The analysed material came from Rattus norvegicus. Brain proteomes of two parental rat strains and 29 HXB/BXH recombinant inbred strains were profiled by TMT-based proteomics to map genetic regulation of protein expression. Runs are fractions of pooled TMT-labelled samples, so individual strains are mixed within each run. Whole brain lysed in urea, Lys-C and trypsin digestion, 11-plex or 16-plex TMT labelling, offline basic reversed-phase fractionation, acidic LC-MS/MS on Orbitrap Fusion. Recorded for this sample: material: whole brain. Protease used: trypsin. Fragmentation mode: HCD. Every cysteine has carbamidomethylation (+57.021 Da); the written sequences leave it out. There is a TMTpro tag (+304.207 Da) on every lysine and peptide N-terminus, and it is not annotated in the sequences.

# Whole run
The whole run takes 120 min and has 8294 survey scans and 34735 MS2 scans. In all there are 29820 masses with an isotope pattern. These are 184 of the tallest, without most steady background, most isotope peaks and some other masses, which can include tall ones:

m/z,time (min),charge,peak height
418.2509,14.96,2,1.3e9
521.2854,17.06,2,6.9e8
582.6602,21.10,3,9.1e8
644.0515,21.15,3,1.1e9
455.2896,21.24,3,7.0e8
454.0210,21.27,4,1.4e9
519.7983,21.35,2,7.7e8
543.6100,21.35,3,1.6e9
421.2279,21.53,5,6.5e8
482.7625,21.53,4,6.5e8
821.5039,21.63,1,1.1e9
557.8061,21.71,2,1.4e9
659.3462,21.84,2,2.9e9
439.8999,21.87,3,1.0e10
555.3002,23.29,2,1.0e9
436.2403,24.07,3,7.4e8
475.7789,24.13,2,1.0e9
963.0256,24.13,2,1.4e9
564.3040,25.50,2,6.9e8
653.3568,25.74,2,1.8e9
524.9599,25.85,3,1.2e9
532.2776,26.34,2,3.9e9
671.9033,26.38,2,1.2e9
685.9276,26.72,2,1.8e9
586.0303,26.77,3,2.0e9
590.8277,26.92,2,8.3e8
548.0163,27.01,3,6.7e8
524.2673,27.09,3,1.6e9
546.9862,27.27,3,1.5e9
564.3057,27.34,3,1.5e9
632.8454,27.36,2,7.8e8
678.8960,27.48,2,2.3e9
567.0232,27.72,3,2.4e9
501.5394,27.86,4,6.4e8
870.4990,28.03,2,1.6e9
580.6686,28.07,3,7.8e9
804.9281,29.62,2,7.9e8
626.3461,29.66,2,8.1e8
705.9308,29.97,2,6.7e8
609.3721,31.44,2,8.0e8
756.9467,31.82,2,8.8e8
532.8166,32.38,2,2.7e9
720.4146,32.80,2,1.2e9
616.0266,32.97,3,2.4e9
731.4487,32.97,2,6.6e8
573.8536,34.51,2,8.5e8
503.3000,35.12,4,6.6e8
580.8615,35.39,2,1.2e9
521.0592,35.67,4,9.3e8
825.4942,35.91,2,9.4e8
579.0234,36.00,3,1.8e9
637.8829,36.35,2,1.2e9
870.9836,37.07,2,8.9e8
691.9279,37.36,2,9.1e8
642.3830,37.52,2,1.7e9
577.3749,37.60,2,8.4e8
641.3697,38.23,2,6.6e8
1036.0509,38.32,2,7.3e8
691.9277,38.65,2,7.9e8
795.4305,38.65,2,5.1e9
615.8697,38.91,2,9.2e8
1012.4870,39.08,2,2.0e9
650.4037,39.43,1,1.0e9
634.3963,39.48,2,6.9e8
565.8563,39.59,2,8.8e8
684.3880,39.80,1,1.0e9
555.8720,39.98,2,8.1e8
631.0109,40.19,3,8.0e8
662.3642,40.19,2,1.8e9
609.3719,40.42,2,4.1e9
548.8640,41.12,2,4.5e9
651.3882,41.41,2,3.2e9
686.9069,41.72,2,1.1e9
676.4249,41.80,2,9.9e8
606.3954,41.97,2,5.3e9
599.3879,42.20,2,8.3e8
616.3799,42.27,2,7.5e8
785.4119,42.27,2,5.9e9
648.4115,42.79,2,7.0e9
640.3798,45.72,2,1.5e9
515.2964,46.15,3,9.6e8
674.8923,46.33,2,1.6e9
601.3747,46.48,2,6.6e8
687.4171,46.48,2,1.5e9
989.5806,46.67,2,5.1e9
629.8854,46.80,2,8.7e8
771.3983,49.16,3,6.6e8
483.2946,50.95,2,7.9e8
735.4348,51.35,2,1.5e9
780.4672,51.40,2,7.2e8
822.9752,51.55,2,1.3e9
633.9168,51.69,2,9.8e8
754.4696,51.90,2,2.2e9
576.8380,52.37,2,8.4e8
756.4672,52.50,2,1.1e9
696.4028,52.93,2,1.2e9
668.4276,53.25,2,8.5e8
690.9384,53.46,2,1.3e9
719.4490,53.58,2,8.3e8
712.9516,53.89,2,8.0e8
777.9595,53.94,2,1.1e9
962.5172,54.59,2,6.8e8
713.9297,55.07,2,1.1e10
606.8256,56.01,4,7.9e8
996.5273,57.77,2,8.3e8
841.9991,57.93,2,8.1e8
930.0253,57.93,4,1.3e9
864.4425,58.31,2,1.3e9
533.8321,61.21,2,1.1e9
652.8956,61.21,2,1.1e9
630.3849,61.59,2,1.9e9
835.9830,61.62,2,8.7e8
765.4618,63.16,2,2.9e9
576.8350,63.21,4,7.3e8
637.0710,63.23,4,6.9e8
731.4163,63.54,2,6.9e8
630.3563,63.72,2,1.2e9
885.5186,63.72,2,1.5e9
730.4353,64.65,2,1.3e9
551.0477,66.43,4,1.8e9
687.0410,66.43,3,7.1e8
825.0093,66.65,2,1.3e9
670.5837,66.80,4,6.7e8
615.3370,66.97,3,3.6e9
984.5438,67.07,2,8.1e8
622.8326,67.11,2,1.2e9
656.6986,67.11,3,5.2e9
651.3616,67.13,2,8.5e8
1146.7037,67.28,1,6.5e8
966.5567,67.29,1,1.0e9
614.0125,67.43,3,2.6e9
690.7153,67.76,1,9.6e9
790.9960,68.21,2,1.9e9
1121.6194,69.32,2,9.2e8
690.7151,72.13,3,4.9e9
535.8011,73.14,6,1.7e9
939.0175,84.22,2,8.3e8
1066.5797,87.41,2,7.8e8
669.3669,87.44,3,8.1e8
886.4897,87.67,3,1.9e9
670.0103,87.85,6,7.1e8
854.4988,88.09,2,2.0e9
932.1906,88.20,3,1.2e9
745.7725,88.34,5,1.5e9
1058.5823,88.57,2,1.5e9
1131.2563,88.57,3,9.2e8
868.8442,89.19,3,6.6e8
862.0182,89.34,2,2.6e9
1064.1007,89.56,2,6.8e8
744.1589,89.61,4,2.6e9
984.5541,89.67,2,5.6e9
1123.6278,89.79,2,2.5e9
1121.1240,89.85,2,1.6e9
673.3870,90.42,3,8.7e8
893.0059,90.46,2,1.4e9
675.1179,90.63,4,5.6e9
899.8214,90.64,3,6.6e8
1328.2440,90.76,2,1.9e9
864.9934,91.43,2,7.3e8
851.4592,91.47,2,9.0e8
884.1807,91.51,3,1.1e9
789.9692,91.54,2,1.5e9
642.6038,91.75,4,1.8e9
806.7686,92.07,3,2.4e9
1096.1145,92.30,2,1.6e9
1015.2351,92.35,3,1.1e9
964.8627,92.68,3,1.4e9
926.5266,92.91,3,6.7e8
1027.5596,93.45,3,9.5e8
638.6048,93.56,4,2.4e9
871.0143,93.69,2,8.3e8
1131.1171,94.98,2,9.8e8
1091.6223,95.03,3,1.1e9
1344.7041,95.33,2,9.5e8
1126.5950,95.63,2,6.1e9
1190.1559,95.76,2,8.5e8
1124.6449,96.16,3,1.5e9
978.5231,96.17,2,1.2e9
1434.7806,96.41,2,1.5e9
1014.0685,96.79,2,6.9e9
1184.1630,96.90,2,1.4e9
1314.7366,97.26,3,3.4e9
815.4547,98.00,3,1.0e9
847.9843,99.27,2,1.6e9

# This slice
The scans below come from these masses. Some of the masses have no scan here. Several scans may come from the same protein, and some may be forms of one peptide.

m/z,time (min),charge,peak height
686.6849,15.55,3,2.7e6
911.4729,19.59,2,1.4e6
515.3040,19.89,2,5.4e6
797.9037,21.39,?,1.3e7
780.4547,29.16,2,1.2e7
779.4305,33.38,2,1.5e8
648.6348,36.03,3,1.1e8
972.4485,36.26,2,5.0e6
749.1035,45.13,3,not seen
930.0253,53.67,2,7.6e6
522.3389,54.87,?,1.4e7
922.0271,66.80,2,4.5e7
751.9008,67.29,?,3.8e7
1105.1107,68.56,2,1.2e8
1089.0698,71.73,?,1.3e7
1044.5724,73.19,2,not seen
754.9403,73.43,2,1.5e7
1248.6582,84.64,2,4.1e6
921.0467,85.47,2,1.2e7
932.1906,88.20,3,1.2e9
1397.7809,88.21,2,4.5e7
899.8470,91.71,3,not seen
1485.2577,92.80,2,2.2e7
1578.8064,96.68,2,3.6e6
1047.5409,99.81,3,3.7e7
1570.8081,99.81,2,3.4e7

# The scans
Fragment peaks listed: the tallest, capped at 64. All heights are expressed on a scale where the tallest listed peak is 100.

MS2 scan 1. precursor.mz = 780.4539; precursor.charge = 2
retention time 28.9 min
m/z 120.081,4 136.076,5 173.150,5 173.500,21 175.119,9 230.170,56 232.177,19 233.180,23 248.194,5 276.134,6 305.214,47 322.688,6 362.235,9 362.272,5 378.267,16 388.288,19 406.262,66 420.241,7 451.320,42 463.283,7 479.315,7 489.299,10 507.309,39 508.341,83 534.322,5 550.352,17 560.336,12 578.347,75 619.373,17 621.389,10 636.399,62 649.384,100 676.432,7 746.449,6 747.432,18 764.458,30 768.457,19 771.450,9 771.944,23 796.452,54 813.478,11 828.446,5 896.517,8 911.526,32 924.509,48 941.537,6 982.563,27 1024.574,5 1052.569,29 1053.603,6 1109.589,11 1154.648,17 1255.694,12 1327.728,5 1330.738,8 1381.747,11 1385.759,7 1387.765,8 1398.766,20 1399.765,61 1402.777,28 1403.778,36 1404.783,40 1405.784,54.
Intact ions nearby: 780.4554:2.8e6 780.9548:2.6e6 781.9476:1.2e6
Match: TTAAFQQGK, probability 0.99
Identified fragments: {"immonium F": 120.081, "internal-FQ": 276.134, "tag ion": 305.214, "a1+": 378.267, "b1+": 406.262, "y1+": 451.320, "a2+": 479.315, "b2-H2O+": 489.299, "b2+": 507.309, "y2+": 508.341, "a3+": 550.352, "b3-H2O+": 560.336, "b3+": 578.347, "y3-NH3+": 619.373, "a4+": 621.389, "y3+": 636.399, "b4+": 649.384, "y4-H2O+": 746.449, "y4-NH3+": 747.432, "y4+": 764.458, "a5+": 768.457, "p-H2O++": 771.450, "p-NH3++": 771.944, "b5+": 796.452, "a6+": 896.517, "y5+": 911.526, "b6+": 924.509, "y6+": 982.563, "a7+": 1024.574, "b7+": 1052.569, "y7+": 1053.603, "b8+": 1109.589, "y8+": 1154.648}

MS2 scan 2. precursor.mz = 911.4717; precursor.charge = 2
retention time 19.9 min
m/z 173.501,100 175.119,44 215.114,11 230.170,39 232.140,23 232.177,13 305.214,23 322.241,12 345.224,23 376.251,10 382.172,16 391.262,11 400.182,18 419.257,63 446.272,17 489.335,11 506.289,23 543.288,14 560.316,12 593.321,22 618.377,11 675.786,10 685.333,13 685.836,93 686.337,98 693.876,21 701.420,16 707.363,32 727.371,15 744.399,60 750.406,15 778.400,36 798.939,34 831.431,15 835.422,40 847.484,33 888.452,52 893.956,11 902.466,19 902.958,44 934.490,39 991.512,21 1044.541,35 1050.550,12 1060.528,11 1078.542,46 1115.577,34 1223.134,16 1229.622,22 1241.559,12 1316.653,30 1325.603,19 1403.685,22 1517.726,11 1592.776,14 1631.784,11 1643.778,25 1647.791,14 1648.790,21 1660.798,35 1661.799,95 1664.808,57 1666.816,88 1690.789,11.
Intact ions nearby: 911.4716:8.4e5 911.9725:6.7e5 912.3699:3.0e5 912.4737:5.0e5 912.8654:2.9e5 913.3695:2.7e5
Match: NSSNAGVGSPSNTIGR, probability 0.99
Identified fragments: {"y1+": 175.119, "y2-NH3+": 215.114, "y2+": 232.140, "tag ion": 305.214, "y3+": 345.224, "a1+": 391.262, "internal-PSNT": 400.182, "b1+": 419.257, "y4+": 446.272, "b2+": 506.289, "y5-NH3+": 543.288, "y5+": 560.316, "b3+": 593.321, "b4+": 707.363, "y7-NH3+": 727.371, "y7+": 744.399, "a5+": 750.406, "b5+": 778.400, "y8+": 831.431, "b6+": 835.422, "y9+": 888.452, "p-H2O++": 902.466, "p-NH3++": 902.958, "b7+": 934.490, "b8+": 991.512, "y11+": 1044.541, "a9+": 1050.550, "b9-H2O+": 1060.528, "b9+": 1078.542, "y12+": 1115.577, "y13+": 1229.622, "y14+": 1316.653, "y15+": 1403.685}

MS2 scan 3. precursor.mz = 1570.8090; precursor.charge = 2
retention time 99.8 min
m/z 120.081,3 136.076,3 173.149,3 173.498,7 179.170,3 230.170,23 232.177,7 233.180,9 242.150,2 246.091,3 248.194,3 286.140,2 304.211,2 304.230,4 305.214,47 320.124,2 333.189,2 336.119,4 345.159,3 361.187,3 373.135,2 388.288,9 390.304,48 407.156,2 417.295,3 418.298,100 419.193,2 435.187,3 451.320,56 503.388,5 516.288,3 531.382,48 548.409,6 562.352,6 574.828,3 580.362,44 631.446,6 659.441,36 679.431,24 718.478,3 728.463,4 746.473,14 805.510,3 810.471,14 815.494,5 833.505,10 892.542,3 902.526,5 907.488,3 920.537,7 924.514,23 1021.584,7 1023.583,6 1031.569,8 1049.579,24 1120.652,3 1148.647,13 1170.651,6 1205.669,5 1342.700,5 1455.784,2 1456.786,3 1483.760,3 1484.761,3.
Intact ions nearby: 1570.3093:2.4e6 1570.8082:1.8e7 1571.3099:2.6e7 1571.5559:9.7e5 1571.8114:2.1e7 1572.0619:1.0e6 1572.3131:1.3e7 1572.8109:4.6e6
Match: ILQSSSEVGYDAMLGDFVNMVEK, probability 0.99
Identified fragments: {"immonium F": 120.081, "immonium Y": 136.076, "internal-LQ": 242.150, "internal-NM": 246.091, "internal-EVG": 286.140, "tag ion": 305.214, "internal-GDF": 320.124, "internal-GYD": 336.119, "internal-VNM": 345.159, "internal-FVN": 361.187, "a1+": 390.304, "internal-GYDA": 407.156, "b1+": 418.298, "internal-GDFV": 419.193, "internal-VGYD": 435.187, "y1+": 451.320, "a2+": 503.388, "b2+": 531.382, "y2-H2O+": 562.352, "y2+": 580.362, "a3+": 631.446, "b3+": 659.441, "y3+": 679.431, "a4+": 718.478, "b4-H2O+": 728.463, "b4+": 746.473, "a5+": 805.510, "y4+": 810.471, "b5-H2O+": 815.494, "b5+": 833.505, "a6+": 892.542, "b6-H2O+": 902.526, "y5-NH3+": 907.488, "b6+": 920.537, "y5+": 924.514, "a7+": 1021.584, "y6+": 1023.583, "b7-H2O+": 1031.569, "b7+": 1049.579, "a8+": 1120.652, "b8+": 1148.647, "y7+": 1170.651, "b9+": 1205.669, "y9+": 1342.700, "y10+": 1455.784, "y10+ isotope": 1456.786, "b11+": 1483.760, "b11+ isotope": 1484.761}

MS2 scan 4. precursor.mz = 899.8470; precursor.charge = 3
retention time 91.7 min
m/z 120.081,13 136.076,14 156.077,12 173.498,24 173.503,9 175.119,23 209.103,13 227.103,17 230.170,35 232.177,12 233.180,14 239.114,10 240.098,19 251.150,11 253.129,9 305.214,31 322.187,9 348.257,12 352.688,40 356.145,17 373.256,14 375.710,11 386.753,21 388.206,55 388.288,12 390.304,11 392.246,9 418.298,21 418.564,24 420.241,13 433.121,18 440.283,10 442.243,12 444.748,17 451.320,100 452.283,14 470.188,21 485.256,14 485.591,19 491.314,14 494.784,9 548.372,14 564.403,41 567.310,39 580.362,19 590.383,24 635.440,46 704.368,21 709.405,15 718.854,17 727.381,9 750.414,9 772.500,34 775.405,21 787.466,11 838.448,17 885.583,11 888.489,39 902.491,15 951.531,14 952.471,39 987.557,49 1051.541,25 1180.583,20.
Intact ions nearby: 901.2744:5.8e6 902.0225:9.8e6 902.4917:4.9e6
Match: FDHALVPEENISGVIHALK, probability 0.99
Identified fragments: {"immonium F": 120.081, "internal-HA": 209.103, "internal-PE": 227.103, "internal-IH": 251.150, "tag ion": 305.214, "internal-HAL": 322.187, "b3++": 352.688, "internal-PEE": 356.145, "y4++": 386.753, "b4++": 388.206, "b5++": 444.748, "y1+": 451.320, "b1+": 452.283, "internal-PEEN": 470.188, "y2+": 564.403, "b2+": 567.310, "y3+": 635.440, "b3+": 704.368, "y4+": 772.500, "b4+": 775.405, "y5+": 885.583, "b5+": 888.489, "b6+": 987.557}

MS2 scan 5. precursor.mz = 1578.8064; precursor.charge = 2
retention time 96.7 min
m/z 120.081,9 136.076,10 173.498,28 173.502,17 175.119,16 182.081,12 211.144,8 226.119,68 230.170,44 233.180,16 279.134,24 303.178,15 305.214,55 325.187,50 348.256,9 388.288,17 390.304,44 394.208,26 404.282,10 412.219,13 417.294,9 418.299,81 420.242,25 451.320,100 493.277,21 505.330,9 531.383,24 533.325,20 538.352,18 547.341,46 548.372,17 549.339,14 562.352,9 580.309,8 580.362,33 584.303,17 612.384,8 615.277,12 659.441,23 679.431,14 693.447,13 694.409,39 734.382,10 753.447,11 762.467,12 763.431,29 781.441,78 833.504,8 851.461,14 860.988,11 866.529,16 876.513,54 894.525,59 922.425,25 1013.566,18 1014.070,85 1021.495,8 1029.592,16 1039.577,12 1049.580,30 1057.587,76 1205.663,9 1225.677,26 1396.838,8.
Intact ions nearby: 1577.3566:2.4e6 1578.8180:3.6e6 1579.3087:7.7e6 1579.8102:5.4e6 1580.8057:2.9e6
Compared with scan 3, the neutral mass is about 15.99 Da heavier. Recurring here: that scan's b2+, b3+, b5+, b7+, b9+, y1+, y2+ and y3+. Shifted by that mass: that scan's y6+ to 1039.577.
Match: ILQSSSEVGYDAMLGDFVNM(+15.99)VEK, probability 0.75 or ILQSSSEVGYDAM(+15.99)LGDFVNMVEK, probability 0.10
Identified fragments, assuming the first: {"immonium F": 120.081, "immonium Y": 136.076, "tag ion": 305.214, "a1+": 390.304, "b1+": 418.299, "y1+": 451.320, "b2+": 531.383, "y2-H2O+": 562.352, "y2+": 580.362, "b3+": 659.441, "y3+": 679.431, "y4-CH4SO+": 762.467, "b5+": 833.504, "y5-CH4SO+": 876.513, "y6+": 1039.577, "b7+": 1049.580, "b9+": 1205.663}

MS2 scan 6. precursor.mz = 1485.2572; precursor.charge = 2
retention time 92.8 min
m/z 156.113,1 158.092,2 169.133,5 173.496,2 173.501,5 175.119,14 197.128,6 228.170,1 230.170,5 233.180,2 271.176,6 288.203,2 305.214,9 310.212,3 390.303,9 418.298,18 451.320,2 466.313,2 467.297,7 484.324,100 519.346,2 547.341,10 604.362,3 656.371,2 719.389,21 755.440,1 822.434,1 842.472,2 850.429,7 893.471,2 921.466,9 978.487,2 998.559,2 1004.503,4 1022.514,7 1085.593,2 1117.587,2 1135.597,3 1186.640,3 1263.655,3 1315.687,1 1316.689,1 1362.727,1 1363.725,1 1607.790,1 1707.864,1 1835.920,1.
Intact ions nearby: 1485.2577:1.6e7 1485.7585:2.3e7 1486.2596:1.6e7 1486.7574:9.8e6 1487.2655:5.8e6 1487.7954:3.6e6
Match: LEGDMATIQVYEETSGVSVGDPVLR, probability 0.99
Identified fragments: {"y1-NH3+": 158.092, "internal-PV-CO": 169.133, "y1+": 175.119, "internal-PV": 197.128, "y2-NH3+": 271.176, "y2+": 288.203, "tag ion": 305.214, "internal-PVL": 310.212, "a1+": 390.303, "b1+": 418.298, "y4-H2O+": 466.313, "y4-NH3+": 467.297, "y4+": 484.324, "a2+": 519.346, "b2+": 547.341, "b3+": 604.362, "y6+": 656.371, "b4+": 719.389, "y7+": 755.440, "a5+": 822.434, "y8+": 842.472, "b5+": 850.429, "a6+": 893.471, "b6+": 921.466, "y10+": 998.559, "b7-H2O+": 1004.503, "b7+": 1022.514, "y11+": 1085.593, "b8-H2O+": 1117.587, "b8+": 1135.597, "y12+": 1186.640, "b9+": 1263.655, "y13+": 1315.687, "y13+ isotope": 1316.689, "b10+": 1362.727, "b10+ isotope": 1363.725, "y15+": 1607.790}

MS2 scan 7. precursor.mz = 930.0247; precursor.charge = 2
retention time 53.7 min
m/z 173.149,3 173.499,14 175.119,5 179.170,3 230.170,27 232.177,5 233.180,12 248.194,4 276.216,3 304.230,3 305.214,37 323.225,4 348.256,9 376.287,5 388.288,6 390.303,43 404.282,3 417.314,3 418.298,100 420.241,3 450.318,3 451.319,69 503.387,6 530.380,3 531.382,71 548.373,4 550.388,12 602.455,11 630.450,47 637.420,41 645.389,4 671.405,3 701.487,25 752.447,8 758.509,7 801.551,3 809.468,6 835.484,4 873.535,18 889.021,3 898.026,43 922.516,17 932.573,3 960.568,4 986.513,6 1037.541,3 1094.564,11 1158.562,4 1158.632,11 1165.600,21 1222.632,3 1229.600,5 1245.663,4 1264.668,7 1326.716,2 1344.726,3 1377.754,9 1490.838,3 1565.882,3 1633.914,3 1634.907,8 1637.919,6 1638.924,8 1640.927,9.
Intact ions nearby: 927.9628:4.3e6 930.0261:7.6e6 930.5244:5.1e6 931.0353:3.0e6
Match: ILVAGDSM(+15.99)DSVK, probability 0.99
Identified fragments: {"tag ion": 305.214, "a1+": 390.303, "b1+": 418.298, "y1+": 451.319, "a2+": 503.387, "b2+": 531.382, "y2+": 550.388, "a3+": 602.455, "b3+": 630.450, "y3+": 637.420, "b4+": 701.487, "y4+": 752.447, "b5+": 758.509, "y5-CH4SO+": 835.484, "b6+": 873.535, "p-CH4SO++": 898.026, "y6-CH4SO+": 922.516, "a7+": 932.573, "b7+": 960.568, "y6+": 986.513, "y7-CH4SO+": 1037.541, "y8-CH4SO+": 1094.564, "y8+": 1158.562, "b9-CH4SO+": 1158.632, "y9-CH4SO+": 1165.600, "b9+": 1222.632, "y9+": 1229.600, "b10-CH4SO+": 1245.663, "y10-CH4SO+": 1264.668, "b11-CH4SO+": 1344.726, "y11-CH4SO+": 1377.754}

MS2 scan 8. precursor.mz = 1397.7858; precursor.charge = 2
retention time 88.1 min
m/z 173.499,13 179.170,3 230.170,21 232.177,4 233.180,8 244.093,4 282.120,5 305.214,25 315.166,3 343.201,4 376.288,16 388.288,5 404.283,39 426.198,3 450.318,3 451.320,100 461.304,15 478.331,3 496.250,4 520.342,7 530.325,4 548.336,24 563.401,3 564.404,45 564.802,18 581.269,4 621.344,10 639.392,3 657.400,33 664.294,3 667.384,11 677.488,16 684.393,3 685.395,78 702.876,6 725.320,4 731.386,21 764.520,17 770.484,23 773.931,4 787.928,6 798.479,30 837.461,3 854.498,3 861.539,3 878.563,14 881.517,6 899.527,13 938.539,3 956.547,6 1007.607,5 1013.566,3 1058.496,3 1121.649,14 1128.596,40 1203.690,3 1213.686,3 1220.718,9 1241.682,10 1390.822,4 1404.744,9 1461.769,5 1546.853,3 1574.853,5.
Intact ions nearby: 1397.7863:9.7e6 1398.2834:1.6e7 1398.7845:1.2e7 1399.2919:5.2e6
Match: VGSHITGGDIYGIVNENSLIK, probability 0.99
Identified fragments: {"internal-NE": 244.093, "internal-GSH": 282.120, "tag ion": 305.214, "internal-NSL": 315.166, "a1+": 376.288, "b1+": 404.283, "y1+": 451.320, "b2+": 461.304, "a3+": 520.342, "b3-H2O+": 530.325, "b3+": 548.336, "y2+": 564.404, "b10++": 621.344, "a4+": 657.400, "b4-H2O+": 667.384, "y3+": 677.488, "b4+": 685.395, "b11++": 702.876, "b12++": 731.386, "y4+": 764.520, "a5+": 770.484, "b13++": 787.928, "b5+": 798.479, "b14++": 837.461, "y5-NH3+": 861.539, "y5+": 878.563, "b6-H2O+": 881.517, "b6+": 899.527, "b7-H2O+": 938.539, "b7+": 956.547, "y6+": 1007.607, "b8+": 1013.566, "y7+": 1121.649, "b9+": 1128.596, "y8-NH3+": 1203.690, "a10+": 1213.686, "y8+": 1220.718, "b10+": 1241.682, "y10+": 1390.822, "b11+": 1404.744, "b12+": 1461.769, "a13+": 1546.853, "b13+": 1574.853}

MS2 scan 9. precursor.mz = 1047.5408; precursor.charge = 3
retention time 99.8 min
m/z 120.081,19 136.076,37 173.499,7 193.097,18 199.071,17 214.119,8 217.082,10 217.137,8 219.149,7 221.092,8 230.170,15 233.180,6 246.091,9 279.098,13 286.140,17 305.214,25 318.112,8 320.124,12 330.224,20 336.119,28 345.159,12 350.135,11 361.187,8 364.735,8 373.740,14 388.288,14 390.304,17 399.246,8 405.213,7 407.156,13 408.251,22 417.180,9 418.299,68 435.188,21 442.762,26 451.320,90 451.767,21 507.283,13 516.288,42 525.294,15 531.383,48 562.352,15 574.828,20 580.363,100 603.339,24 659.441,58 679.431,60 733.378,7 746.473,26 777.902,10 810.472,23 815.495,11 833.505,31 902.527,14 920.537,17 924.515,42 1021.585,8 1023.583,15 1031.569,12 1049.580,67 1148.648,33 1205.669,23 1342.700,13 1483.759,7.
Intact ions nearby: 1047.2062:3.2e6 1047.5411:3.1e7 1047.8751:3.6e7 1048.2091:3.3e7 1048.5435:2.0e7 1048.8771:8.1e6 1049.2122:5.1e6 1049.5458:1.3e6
Same neutral mass as scan 3, at another charge and at about the same time. The peaks in common include that scan's b11+, y1+, y2+, y3+, y4+, y5+, y6+ and y9+.
Match: ILQSSSEVGYDAMLGDFVNMVEK, probability 0.99
Identified fragments: {"immonium F": 120.081, "immonium Y": 136.076, "internal-GY-CO": 193.097, "internal-SE-H2O": 199.071, "internal-VN": 214.119, "internal-SE": 217.082, "internal-GY": 221.092, "internal-NM": 246.091, "internal-YD": 279.098, "internal-EVG": 286.140, "tag ion": 305.214, "internal-DAM": 318.112, "internal-GDF": 320.124, "internal-GYD": 336.119, "internal-VNM": 345.159, "internal-YDA": 350.135, "internal-FVN": 361.187, "a1+": 390.304, "internal-GYDA": 407.156, "internal-MLGD": 417.180, "b1+": 418.299, "internal-VGYD": 435.188, "y1+": 451.320, "b2+": 531.383, "y2-H2O+": 562.352, "y2+": 580.363, "b3+": 659.441, "y3+": 679.431, "b4+": 746.473, "y4+": 810.472, "b5-H2O+": 815.495, "b5+": 833.505, "b6-H2O+": 902.527, "b6+": 920.537, "y5+": 924.515, "a7+": 1021.585, "y6+": 1023.583, "b7-H2O+": 1031.569, "b7+": 1049.580, "b8+": 1148.648, "b9+": 1205.669, "y9+": 1342.700, "b11+": 1483.759}

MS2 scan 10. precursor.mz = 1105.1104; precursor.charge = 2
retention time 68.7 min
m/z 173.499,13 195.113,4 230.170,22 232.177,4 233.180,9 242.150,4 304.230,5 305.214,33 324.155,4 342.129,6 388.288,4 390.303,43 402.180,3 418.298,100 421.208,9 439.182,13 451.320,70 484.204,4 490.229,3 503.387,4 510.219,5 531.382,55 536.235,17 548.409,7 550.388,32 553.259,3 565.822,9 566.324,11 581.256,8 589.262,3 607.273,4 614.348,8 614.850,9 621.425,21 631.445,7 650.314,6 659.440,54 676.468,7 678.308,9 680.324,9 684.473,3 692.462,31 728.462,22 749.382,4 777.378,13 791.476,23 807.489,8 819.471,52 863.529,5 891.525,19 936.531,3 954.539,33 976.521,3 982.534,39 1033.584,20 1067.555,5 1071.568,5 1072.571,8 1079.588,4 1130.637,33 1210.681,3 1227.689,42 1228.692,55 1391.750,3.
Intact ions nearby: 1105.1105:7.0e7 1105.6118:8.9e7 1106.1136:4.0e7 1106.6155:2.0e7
Match: LLQCYPPPEDAAVK, probability 0.99
Identified fragments: {"internal-PP": 195.113, "internal-LQ": 242.150, "tag ion": 305.214, "internal-PPE": 324.155, "internal-PED": 342.129, "a1+": 390.303, "internal-LQC": 402.180, "b1+": 418.298, "internal-PPPE": 421.208, "internal-PPED": 439.182, "y1+": 451.320, "internal-PEDAA": 484.204, "a2+": 503.387, "internal-PPEDA": 510.219, "b2+": 531.382, "internal-PPPED": 536.235, "y2+": 550.388, "y8++": 565.822, "y8++ isotope": 566.324, "internal-PPEDAA": 581.256, "internal-PPPEDA": 607.273, "y9++": 614.348, "y9++ isotope": 614.850, "y3+": 621.425, "a3+": 631.445, "b3+": 659.440, "y4+": 692.462, "a4+": 791.476, "y5+": 807.489, "b4+": 819.471, "y6+": 936.531, "a5+": 954.539, "b5+": 982.534, "y7+": 1033.584, "b6+": 1079.588, "y8+": 1130.637, "y9+": 1227.689, "y9+ isotope": 1228.692}

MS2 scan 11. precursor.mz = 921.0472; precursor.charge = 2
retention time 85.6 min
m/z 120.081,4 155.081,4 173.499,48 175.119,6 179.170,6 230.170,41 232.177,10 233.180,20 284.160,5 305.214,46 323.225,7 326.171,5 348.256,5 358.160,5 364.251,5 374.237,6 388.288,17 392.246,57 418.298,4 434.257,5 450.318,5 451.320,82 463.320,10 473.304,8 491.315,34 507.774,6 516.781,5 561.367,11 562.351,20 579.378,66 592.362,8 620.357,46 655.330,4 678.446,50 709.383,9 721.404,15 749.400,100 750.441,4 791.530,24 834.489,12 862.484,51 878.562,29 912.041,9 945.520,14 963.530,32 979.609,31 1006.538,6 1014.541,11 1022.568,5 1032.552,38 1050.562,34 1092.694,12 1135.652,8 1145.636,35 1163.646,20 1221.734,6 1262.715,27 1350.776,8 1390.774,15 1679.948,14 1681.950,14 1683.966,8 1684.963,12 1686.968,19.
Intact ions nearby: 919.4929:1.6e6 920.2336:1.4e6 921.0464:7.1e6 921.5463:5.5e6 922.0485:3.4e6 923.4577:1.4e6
Match: SVEEITSLVQK, probability 0.99
Identified fragments: {"tag ion": 305.214, "internal-VEE": 358.160, "a1+": 364.251, "b1+": 392.246, "y1+": 451.320, "a2+": 463.320, "b2-H2O+": 473.304, "b2+": 491.315, "y2-H2O+": 561.367, "y2-NH3+": 562.351, "y2+": 579.378, "a3+": 592.362, "b3+": 620.357, "y3+": 678.446, "a4+": 721.404, "b4+": 749.400, "y4+": 791.530, "a5+": 834.489, "b5+": 862.484, "y5+": 878.562, "p-H2O++": 912.041, "b6-H2O+": 945.520, "b6+": 963.530, "y6+": 979.609, "a7+": 1022.568, "b7-H2O+": 1032.552, "b7+": 1050.562, "y7+": 1092.694, "a8+": 1135.652, "b8-H2O+": 1145.636, "b8+": 1163.646, "y8+": 1221.734, "b9+": 1262.715, "y9+": 1350.776, "b10+": 1390.774}

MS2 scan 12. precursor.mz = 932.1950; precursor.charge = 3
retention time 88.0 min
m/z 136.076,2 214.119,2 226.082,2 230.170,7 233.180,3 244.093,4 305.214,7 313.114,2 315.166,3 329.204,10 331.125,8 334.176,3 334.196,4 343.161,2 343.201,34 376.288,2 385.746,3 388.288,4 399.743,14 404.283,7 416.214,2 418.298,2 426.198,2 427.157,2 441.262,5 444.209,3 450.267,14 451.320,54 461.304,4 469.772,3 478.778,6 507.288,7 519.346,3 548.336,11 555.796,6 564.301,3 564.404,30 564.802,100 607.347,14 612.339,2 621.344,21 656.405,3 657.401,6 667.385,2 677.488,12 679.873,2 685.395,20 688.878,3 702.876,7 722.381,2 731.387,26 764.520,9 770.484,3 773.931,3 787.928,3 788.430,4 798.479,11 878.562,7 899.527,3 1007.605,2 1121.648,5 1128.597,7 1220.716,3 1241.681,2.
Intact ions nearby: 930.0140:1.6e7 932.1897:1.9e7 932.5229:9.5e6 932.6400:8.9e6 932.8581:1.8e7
The same neutral mass as scan 8, at another charge and at about the same time. The peaks in common include scan 8's y1+, y2+, y3+, y4+, y5+, y6+, y7+ and y8+.
Match: VGSHITGGDIYGIVNENSLIK, probability 0.90
Identified fragments: {"immonium Y": 136.076, "internal-VN": 214.119, "internal-NE-H2O": 226.082, "internal-NE": 244.093, "tag ion": 305.214, "internal-ENS-H2O": 313.114, "internal-NSL": 315.166, "internal-ENS": 331.125, "internal-IYG": 334.176, "b4-H2O++": 334.196, "internal-VNE": 343.161, "b4++": 343.201, "a1+": 376.288, "b5++": 399.743, "b1+": 404.283, "b6-H2O++": 441.262, "internal-ENSL": 444.209, "b6++": 450.267, "y1+": 451.320, "b2+": 461.304, "b7-H2O++": 469.772, "b7++": 478.778, "b8++": 507.288, "b3+": 548.336, "b9-H2O++": 555.796, "y2+": 564.404, "b9++": 564.802, "b10-H2O++": 612.339, "b10++": 621.344, "a4+": 657.401, "b4-H2O+": 667.385, "y3+": 677.488, "b4+": 685.395, "b11++": 702.876, "b12-H2O++": 722.381, "b12++": 731.387, "y4+": 764.520, "a5+": 770.484, "b13++": 787.928, "b13++ isotope": 788.430, "b5+": 798.479, "y5+": 878.562, "b6+": 899.527, "y6+": 1007.605, "y7+": 1121.648, "b9+": 1128.597, "y8+": 1220.716, "b10+": 1241.681}

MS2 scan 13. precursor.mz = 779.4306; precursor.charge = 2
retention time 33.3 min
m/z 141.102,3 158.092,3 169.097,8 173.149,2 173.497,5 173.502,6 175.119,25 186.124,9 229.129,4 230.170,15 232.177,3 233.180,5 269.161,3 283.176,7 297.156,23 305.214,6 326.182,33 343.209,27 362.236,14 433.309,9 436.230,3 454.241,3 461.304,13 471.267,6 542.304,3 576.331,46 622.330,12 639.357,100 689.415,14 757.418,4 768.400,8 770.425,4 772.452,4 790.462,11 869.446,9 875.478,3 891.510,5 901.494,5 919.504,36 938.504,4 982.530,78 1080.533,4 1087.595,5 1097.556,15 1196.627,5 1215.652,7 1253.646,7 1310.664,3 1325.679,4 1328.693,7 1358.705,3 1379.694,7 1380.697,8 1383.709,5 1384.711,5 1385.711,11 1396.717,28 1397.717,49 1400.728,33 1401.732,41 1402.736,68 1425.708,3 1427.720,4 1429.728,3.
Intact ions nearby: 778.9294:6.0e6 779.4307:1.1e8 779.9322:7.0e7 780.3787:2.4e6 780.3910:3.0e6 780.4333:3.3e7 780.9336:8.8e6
Match: GVDLTEPAQPAR, probability 0.99
Identified fragments: {"internal-PA-CO": 141.102, "y1-NH3+": 158.092, "internal-PA": 169.097, "y1+": 175.119, "y2-NH3+": 229.129, "internal-PAQ": 297.156, "tag ion": 305.214, "y3-NH3+": 326.182, "y3+": 343.209, "b1+": 362.236, "a2+": 433.309, "y4-NH3+": 454.241, "b2+": 461.304, "y4+": 471.267, "y5+": 542.304, "b3+": 576.331, "y6-NH3+": 622.330, "y6+": 639.357, "b4+": 689.415, "y7+": 768.400, "p-H2O++": 770.425, "b5-H2O+": 772.452, "b5+": 790.462, "y8+": 869.446, "a6+": 891.510, "b6-H2O+": 901.494, "b6+": 919.504, "y9+": 982.530, "y10-NH3+": 1080.533, "b8+": 1087.595, "y10+": 1097.556, "y11+": 1196.627, "b9+": 1215.652}

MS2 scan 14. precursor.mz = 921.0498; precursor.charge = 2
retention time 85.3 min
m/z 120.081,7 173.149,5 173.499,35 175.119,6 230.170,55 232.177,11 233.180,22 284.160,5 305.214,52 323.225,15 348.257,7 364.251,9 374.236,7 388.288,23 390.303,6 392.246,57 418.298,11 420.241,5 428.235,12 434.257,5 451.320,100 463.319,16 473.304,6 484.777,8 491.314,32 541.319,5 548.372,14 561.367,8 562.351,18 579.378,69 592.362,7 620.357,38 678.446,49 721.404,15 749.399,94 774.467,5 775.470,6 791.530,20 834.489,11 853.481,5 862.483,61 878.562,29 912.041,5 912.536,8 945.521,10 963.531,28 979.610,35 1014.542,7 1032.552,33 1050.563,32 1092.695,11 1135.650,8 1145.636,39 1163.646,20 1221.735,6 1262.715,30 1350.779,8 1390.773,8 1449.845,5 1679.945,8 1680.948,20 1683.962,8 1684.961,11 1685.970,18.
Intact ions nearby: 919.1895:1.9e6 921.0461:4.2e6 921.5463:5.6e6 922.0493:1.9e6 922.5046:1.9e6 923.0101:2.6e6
The same precursor as scan 11 and at about the same time. Shared peaks include scan 11's y2+, y3+, y4+, y5+, y6+, y7+, y8+ and y9+.
Match: SVEEITSLVQK, probability 0.99
Identified fragments: {"tag ion": 305.214, "a1+": 364.251, "b1+": 392.246, "y1+": 451.320, "a2+": 463.319, "b2-H2O+": 473.304, "b2+": 491.314, "y2-H2O+": 561.367, "y2-NH3+": 562.351, "y2+": 579.378, "a3+": 592.362, "b3+": 620.357, "y3+": 678.446, "a4+": 721.404, "b4+": 749.399, "y4+": 791.530, "a5+": 834.489, "b5+": 862.483, "y5+": 878.562, "p-H2O++": 912.041, "p-NH3++": 912.536, "b6-H2O+": 945.521, "b6+": 963.531, "y6+": 979.610, "b7-H2O+": 1032.552, "b7+": 1050.563, "y7+": 1092.695, "a8+": 1135.650, "b8-H2O+": 1145.636, "b8+": 1163.646, "y8+": 1221.735, "b9+": 1262.715, "y9+": 1350.779, "b10+": 1390.773, "y10+": 1449.845}

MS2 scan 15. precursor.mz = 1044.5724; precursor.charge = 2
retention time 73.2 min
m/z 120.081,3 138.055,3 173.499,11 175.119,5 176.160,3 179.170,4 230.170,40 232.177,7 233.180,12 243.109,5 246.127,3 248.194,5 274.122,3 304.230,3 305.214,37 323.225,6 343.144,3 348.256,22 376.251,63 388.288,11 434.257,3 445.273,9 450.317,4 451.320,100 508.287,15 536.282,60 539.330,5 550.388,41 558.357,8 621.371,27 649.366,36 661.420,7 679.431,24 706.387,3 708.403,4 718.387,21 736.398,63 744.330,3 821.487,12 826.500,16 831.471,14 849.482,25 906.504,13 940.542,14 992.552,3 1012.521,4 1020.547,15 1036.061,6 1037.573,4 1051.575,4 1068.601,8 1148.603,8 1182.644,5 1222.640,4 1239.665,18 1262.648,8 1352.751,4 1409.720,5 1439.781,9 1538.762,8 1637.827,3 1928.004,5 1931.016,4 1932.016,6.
Match: ACISIGNQNFEVK, probability 0.99
Identified fragments: {"immonium F": 120.081, "internal-NQ": 243.109, "internal-CI-CO": 246.127, "internal-CI": 274.122, "tag ion": 305.214, "a1+": 348.256, "b1+": 376.251, "y1+": 451.320, "a2+": 508.287, "b2+": 536.282, "y2+": 550.388, "a3+": 621.371, "b3+": 649.366, "y3-H2O+": 661.420, "y3+": 679.431, "a4+": 708.403, "b4-H2O+": 718.387, "b4+": 736.398, "a5+": 821.487, "y4+": 826.500, "b5-H2O+": 831.471, "b5+": 849.482, "b6+": 906.504, "y5+": 940.542, "a7+": 992.552, "b7+": 1020.547, "p-NH3++": 1036.061, "y6-NH3+": 1051.575, "y6+": 1068.601, "b8+": 1148.603, "y7+": 1182.644, "y8-NH3+": 1222.640, "y8+": 1239.665, "b9+": 1262.648, "y9+": 1352.751, "b10+": 1409.720, "y10+": 1439.781, "b11+": 1538.762, "b12+": 1637.827}

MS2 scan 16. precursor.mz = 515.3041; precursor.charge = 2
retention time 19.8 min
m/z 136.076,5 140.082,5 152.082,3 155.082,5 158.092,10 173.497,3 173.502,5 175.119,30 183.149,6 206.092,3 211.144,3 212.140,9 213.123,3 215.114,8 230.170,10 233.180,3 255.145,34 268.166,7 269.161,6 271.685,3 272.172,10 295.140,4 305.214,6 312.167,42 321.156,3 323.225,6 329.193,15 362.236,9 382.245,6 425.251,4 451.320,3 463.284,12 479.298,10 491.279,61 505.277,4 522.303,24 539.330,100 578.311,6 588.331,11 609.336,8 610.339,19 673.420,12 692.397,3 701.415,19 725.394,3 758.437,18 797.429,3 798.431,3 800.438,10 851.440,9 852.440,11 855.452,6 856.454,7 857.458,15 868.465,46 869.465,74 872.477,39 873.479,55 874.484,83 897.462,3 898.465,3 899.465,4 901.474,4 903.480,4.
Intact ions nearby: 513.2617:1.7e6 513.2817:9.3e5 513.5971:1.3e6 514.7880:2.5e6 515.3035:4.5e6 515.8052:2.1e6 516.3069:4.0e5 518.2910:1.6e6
Match: GEPLGPR, probability 0.99
Identified fragments: {"internal-GP": 155.082, "y1-NH3+": 158.092, "y1+": 175.119, "internal-PL-CO": 183.149, "internal-PL": 211.144, "y2-NH3+": 255.145, "internal-PLG": 268.166, "y2+": 272.172, "tag ion": 305.214, "y3-NH3+": 312.167, "y3+": 329.193, "b1+": 362.236, "y4-NH3+": 425.251, "a2+": 463.284, "b2+": 491.279, "y5-NH3+": 522.303, "y5+": 539.330, "b3+": 588.331, "a4+": 673.420, "b4+": 701.415, "b5+": 758.437}

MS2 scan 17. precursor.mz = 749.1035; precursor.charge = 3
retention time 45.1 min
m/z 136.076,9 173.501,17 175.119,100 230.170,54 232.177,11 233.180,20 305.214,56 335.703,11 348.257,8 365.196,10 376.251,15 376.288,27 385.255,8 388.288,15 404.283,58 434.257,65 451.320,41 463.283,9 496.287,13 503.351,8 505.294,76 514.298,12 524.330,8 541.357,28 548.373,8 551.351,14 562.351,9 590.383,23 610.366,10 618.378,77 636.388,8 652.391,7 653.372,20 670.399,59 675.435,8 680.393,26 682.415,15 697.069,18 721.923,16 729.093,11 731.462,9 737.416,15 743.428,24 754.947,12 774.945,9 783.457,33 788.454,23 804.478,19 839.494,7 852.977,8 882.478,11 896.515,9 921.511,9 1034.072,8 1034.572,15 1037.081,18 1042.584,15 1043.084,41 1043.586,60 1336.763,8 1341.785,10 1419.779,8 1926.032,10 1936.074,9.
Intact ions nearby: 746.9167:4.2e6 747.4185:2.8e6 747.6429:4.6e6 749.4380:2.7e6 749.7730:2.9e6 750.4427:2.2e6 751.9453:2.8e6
Match: VFEGPPKPDEPLRR, probability 0.99
Identified fragments: {"y1+": 175.119, "tag ion": 305.214, "y5++": 335.703, "a1+": 376.288, "b1+": 404.283, "internal-EPLR": 496.287, "y4-NH3+": 524.330, "y4+": 541.357, "b2+": 551.351, "y5-NH3+": 653.372, "y5+": 670.399, "b3+": 680.393, "b7++": 682.415, "b4+": 737.416, "p-NH3+++": 743.428, "y10++": 754.947, "y11-NH3++": 774.945, "y11++": 783.457, "b9++": 788.454, "internal-PPKPD": 839.494, "b10++": 852.977, "y7+": 882.478, "y13++": 921.511}

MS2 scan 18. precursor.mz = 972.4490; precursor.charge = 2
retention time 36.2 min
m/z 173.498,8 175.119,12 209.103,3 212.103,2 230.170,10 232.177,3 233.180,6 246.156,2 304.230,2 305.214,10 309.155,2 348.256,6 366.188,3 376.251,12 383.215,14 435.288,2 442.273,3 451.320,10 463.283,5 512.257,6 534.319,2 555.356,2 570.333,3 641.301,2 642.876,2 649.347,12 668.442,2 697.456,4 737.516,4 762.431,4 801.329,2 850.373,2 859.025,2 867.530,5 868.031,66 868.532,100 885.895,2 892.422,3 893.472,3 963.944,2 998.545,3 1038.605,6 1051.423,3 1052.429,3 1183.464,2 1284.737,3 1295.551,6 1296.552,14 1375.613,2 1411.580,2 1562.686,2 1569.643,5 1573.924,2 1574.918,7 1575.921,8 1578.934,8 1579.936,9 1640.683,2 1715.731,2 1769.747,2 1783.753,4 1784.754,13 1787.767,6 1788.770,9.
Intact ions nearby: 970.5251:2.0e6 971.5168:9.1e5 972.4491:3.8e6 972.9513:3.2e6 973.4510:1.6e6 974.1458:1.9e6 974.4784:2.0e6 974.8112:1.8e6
Match: ASADLMSYCEEHAR, probability 0.99
Identified fragments: {"y1+": 175.119, "y2+": 246.156, "tag ion": 305.214, "a1+": 348.256, "y3-NH3+": 366.188, "b1+": 376.251, "y3+": 383.215, "a2+": 435.288, "b2+": 463.283, "y4+": 512.257, "b3+": 534.319, "y5+": 641.301, "b4+": 649.347, "b5+": 762.431, "y6+": 801.329, "b6+": 893.472, "p-NH3++": 963.944, "y8+": 1051.423, "y8+ isotope": 1052.429, "y10+": 1295.551}

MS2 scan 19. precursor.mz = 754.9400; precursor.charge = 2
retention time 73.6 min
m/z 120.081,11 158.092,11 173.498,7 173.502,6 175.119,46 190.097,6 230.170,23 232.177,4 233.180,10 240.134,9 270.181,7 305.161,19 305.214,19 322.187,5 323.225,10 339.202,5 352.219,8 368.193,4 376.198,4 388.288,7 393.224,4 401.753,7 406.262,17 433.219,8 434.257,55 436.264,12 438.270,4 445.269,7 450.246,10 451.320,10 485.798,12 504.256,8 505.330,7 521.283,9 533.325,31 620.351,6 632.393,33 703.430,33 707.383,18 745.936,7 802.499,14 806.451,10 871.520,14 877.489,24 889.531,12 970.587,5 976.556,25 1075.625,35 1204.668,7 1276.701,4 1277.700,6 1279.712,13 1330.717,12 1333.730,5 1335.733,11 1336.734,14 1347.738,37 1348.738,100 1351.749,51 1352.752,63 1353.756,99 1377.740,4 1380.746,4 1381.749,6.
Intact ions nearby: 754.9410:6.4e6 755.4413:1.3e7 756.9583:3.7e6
Match: EVVAVSVAGAFR, probability 0.99
Identified fragments: {"immonium F": 120.081, "y1-NH3+": 158.092, "y1+": 175.119, "internal-VVA": 270.181, "y2-NH3+": 305.161, "tag ion": 305.214, "y2+": 322.187, "y3-NH3+": 376.198, "y3+": 393.224, "a1+": 406.262, "y4-NH3+": 433.219, "b1+": 434.257, "y4+": 450.246, "y5-NH3+": 504.256, "a2+": 505.330, "y5+": 521.283, "b2+": 533.325, "y6+": 620.351, "b3+": 632.393, "b4+": 703.430, "y7+": 707.383, "p-H2O++": 745.936, "b5+": 802.499, "y8+": 806.451, "b6-H2O+": 871.520, "y9+": 877.489, "b6+": 889.531, "b7-H2O+": 970.587, "y10+": 976.556, "y11+": 1075.625}

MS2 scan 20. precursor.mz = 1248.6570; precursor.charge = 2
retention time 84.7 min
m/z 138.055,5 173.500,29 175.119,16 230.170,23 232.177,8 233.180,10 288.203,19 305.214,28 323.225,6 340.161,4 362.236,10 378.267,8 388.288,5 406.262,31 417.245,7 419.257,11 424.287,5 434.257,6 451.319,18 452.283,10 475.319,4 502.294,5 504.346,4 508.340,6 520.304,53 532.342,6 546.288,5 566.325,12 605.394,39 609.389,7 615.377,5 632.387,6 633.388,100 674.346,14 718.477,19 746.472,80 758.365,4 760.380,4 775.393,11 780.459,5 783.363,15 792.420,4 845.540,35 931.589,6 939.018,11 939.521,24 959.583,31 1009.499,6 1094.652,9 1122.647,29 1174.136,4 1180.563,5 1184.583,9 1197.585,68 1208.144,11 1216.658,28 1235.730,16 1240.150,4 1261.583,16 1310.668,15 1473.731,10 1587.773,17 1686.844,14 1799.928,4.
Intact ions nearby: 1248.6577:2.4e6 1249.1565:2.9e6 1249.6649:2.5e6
Match: TNLIVNYLPQNM(+15.99)TQEELR, probability 0.99
Identified fragments: {"y1+": 175.119, "y2+": 288.203, "tag ion": 305.214, "internal-PQN": 340.161, "a1+": 378.267, "b1+": 406.262, "y3+": 417.245, "b2-H2O+": 502.294, "b2+": 520.304, "y4+": 546.288, "a3+": 605.394, "b3-H2O+": 615.377, "b3+": 633.388, "y5+": 674.346, "a4+": 718.477, "b4+": 746.472, "y6-NH3+": 758.365, "y6+": 775.393, "b5+": 845.540, "a6+": 931.589, "b6+": 959.583, "a7+": 1094.652, "b7+": 1122.647, "y10-CH4SO+": 1197.585, "p-CH4SO++": 1216.658, "b8+": 1235.730, "p-NH3++": 1240.150, "y10+": 1261.583, "y11-CH4SO+": 1310.668, "y12-CH4SO+": 1473.731, "y13-CH4SO+": 1587.773, "y14-CH4SO+": 1686.844, "y15-CH4SO+": 1799.928}

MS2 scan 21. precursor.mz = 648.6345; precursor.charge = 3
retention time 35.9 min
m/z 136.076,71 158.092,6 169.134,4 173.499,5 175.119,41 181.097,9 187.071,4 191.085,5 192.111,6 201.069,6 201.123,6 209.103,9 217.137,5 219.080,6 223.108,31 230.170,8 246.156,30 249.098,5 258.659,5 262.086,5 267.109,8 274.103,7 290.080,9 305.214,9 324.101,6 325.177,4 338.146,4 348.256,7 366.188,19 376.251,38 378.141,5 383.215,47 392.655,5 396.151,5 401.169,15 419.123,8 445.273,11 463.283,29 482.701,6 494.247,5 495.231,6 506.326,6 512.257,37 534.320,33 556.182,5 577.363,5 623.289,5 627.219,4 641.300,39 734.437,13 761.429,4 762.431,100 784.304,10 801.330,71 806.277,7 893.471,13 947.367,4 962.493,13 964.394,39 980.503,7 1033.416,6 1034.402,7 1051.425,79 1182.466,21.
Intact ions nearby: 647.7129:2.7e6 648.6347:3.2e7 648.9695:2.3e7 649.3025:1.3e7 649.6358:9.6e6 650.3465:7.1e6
Same neutral mass as scan 18, at another charge and at about the same time. Shared peaks include scan 18's b6+, y1+, y2+, y3+, y4+, y5+, y6+ and y8+.
Match: ASADLMSYCEEHAR, probability 0.99
Identified fragments: {"immonium Y": 136.076, "y1-NH3+": 158.092, "y1+": 175.119, "internal-AD": 187.071, "internal-MS-CO": 191.085, "y3++": 192.111, "internal-MS-H2O": 201.069, "internal-HA": 209.103, "internal-MS": 219.080, "y2+": 246.156, "internal-EH-H2O": 249.098, "internal-CE-CO": 262.086, "internal-EH": 267.109, "internal-SAD": 274.103, "internal-CE": 290.080, "tag ion": 305.214, "internal-YC": 324.101, "internal-EHA": 338.146, "a1+": 348.256, "y3-NH3+": 366.188, "b1+": 376.251, "internal-EEH-H2O": 378.141, "y3+": 383.215, "y6-NH3++": 392.655, "internal-EEH": 396.151, "y6++": 401.169, "internal-CEE": 419.123, "b2-H2O+": 445.273, "b2+": 463.283, "y7++": 482.701, "y4-H2O+": 494.247, "y4-NH3+": 495.231, "a3+": 506.326, "y4+": 512.257, "b3+": 534.320, "internal-CEEH": 556.182, "y5-H2O+": 623.289, "y5+": 641.300, "a5+": 734.437, "b5+": 762.431, "y6-NH3+": 784.304, "y6+": 801.330, "b6+": 893.471, "y7-NH3+": 947.367, "b7-H2O+": 962.493, "y7+": 964.394, "b7+": 980.503, "y8-H2O+": 1033.416, "y8-NH3+": 1034.402, "y8+": 1051.425, "y9+": 1182.466}

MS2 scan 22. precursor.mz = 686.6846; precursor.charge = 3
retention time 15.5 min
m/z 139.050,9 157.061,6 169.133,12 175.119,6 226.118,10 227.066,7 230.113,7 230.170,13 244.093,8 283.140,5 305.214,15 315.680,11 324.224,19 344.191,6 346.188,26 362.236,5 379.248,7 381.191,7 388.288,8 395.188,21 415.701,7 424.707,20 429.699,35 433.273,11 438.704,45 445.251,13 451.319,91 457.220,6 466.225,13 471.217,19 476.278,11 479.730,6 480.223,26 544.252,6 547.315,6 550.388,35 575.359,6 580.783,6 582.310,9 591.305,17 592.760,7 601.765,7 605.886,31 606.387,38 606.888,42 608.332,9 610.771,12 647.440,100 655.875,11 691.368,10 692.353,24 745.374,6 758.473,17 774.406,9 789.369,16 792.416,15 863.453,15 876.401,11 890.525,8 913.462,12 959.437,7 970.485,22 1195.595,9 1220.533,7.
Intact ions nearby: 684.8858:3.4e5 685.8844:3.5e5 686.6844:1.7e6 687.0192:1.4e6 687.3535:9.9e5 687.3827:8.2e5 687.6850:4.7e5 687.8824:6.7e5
Match: QNTGSAPQGPAYHGVNR, probability 0.90
Identified fragments: {"y1+": 175.119, "tag ion": 305.214, "b1+": 433.273, "y4+": 445.251, "b2+": 547.315, "y5+": 582.310, "y6+": 745.374, "b5-H2O+": 774.406, "b5+": 792.416, "b6+": 863.453, "y8+": 913.462, "y9+": 970.485, "y11+": 1195.595}

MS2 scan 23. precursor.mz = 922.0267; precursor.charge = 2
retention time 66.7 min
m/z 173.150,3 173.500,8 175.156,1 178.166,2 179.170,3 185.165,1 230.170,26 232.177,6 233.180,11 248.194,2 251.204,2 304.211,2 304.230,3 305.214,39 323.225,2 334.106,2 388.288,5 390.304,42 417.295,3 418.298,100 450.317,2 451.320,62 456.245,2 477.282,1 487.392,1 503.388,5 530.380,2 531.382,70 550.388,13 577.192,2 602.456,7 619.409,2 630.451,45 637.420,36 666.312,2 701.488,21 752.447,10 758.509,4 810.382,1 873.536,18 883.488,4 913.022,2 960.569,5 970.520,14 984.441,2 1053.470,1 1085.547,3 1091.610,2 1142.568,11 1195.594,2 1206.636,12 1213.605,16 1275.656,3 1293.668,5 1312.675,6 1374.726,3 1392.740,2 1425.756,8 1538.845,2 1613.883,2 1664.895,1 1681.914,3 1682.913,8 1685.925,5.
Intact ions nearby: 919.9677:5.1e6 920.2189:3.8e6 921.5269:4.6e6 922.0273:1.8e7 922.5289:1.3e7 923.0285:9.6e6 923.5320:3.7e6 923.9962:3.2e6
Compared with scan 7, this peptide measures about 16.00 Da lighter. The peaks in common include scan 7's b4+, b5+, b6+, b7+, y1+, y2+, y3+ and y4+. Shifted by that mass: scan 7's b9+ to 1206.636, y6+ to 970.520, y8+ to 1142.568, y9+ to 1213.605.
Match: ILVAGDSMDSVK, probability 0.99
Identified fragments: {"tag ion": 305.214, "internal-DSM": 334.106, "a1+": 390.304, "b1+": 418.298, "y1+": 451.320, "a2+": 503.388, "b2+": 531.382, "y2+": 550.388, "a3+": 602.456, "y3-H2O+": 619.409, "b3+": 630.451, "y3+": 637.420, "b4+": 701.488, "y4+": 752.447, "b5+": 758.509, "b6+": 873.536, "y5+": 883.488, "p-H2O++": 913.022, "b7+": 960.569, "y6+": 970.520, "y7+": 1085.547, "b8+": 1091.610, "y8+": 1142.568, "y9-H2O+": 1195.594, "b9+": 1206.636, "y9+": 1213.605, "b10-H2O+": 1275.656, "b10+": 1293.668, "y10+": 1312.675, "b11-H2O+": 1374.726, "b11+": 1392.740, "y11+": 1425.756}

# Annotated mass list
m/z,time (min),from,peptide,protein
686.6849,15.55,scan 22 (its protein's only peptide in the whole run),QNTGSAPQGPAYHGVNR,Arid1a (rests on one peptide)
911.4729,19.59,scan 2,NSSNAGVGSPSNTIGR,Clasp1
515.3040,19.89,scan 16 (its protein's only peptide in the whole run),GEPLGPR,Arfgef3 (rests on one peptide)
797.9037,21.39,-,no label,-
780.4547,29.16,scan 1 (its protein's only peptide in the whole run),TTAAFQQGK,Snrpc (rests on one peptide)
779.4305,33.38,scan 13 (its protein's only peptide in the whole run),GVDLTEPAQPAR,Rab5a (rests on one peptide)
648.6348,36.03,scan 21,ASADLMSYCEEHAR,Gng12
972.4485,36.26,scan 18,ASADLMSYCEEHAR,Gng12
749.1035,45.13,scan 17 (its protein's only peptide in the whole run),VFEGPPKPDEPLRR,Nceh1 (rests on one peptide)
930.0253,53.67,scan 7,ILVAGDSM(+15.99)DSVK,Ap2a1
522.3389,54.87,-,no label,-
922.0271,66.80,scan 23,ILVAGDSMDSVK,Ap2a1
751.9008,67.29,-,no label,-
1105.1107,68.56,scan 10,LLQCYPPPEDAAVK,Ap2a1
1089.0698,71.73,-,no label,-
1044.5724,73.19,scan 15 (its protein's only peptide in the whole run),ACISIGNQNFEVK,Map2k6 (rests on one peptide)
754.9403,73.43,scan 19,EVVAVSVAGAFR,Atl1
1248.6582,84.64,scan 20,TNLIVNYLPQNM(+15.99)TQEELR,Elavl1
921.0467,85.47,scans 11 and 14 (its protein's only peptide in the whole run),SVEEITSLVQK,Mrpl43 (rests on one peptide)
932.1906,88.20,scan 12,VGSHITGGDIYGIVNENSLIK,Atp6v1a
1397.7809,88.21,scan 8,VGSHITGGDIYGIVNENSLIK,Atp6v1a
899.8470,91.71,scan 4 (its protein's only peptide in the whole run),FDHALVPEENISGVIHALK,Castor2 (rests on one peptide)
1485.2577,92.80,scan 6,LEGDMATIQVYEETSGVSVGDPVLR,Atp6v1a
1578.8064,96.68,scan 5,ILQSSSEVGYDAMLGDFVNM(+15.99)VEK (site uncertain),Hspd1
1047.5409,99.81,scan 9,ILQSSSEVGYDAMLGDFVNMVEK,Hspd1
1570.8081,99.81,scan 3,ILQSSSEVGYDAMLGDFVNMVEK,Hspd1

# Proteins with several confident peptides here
- Scans 6, 8 and 12: 2 peptides of V-type proton ATPase catalytic subunit A (Atp6v1a, A0A1W2Q641). These scans cover residues 103-127 and 189-209 of its 663 residues.
- Scans 7, 10 and 23: 2 peptides of AP-2 complex subunit alpha (Ap2a1, A0A8I6A4J2). These scans cover residues 189-200 and 299-312 of its 1017 residues.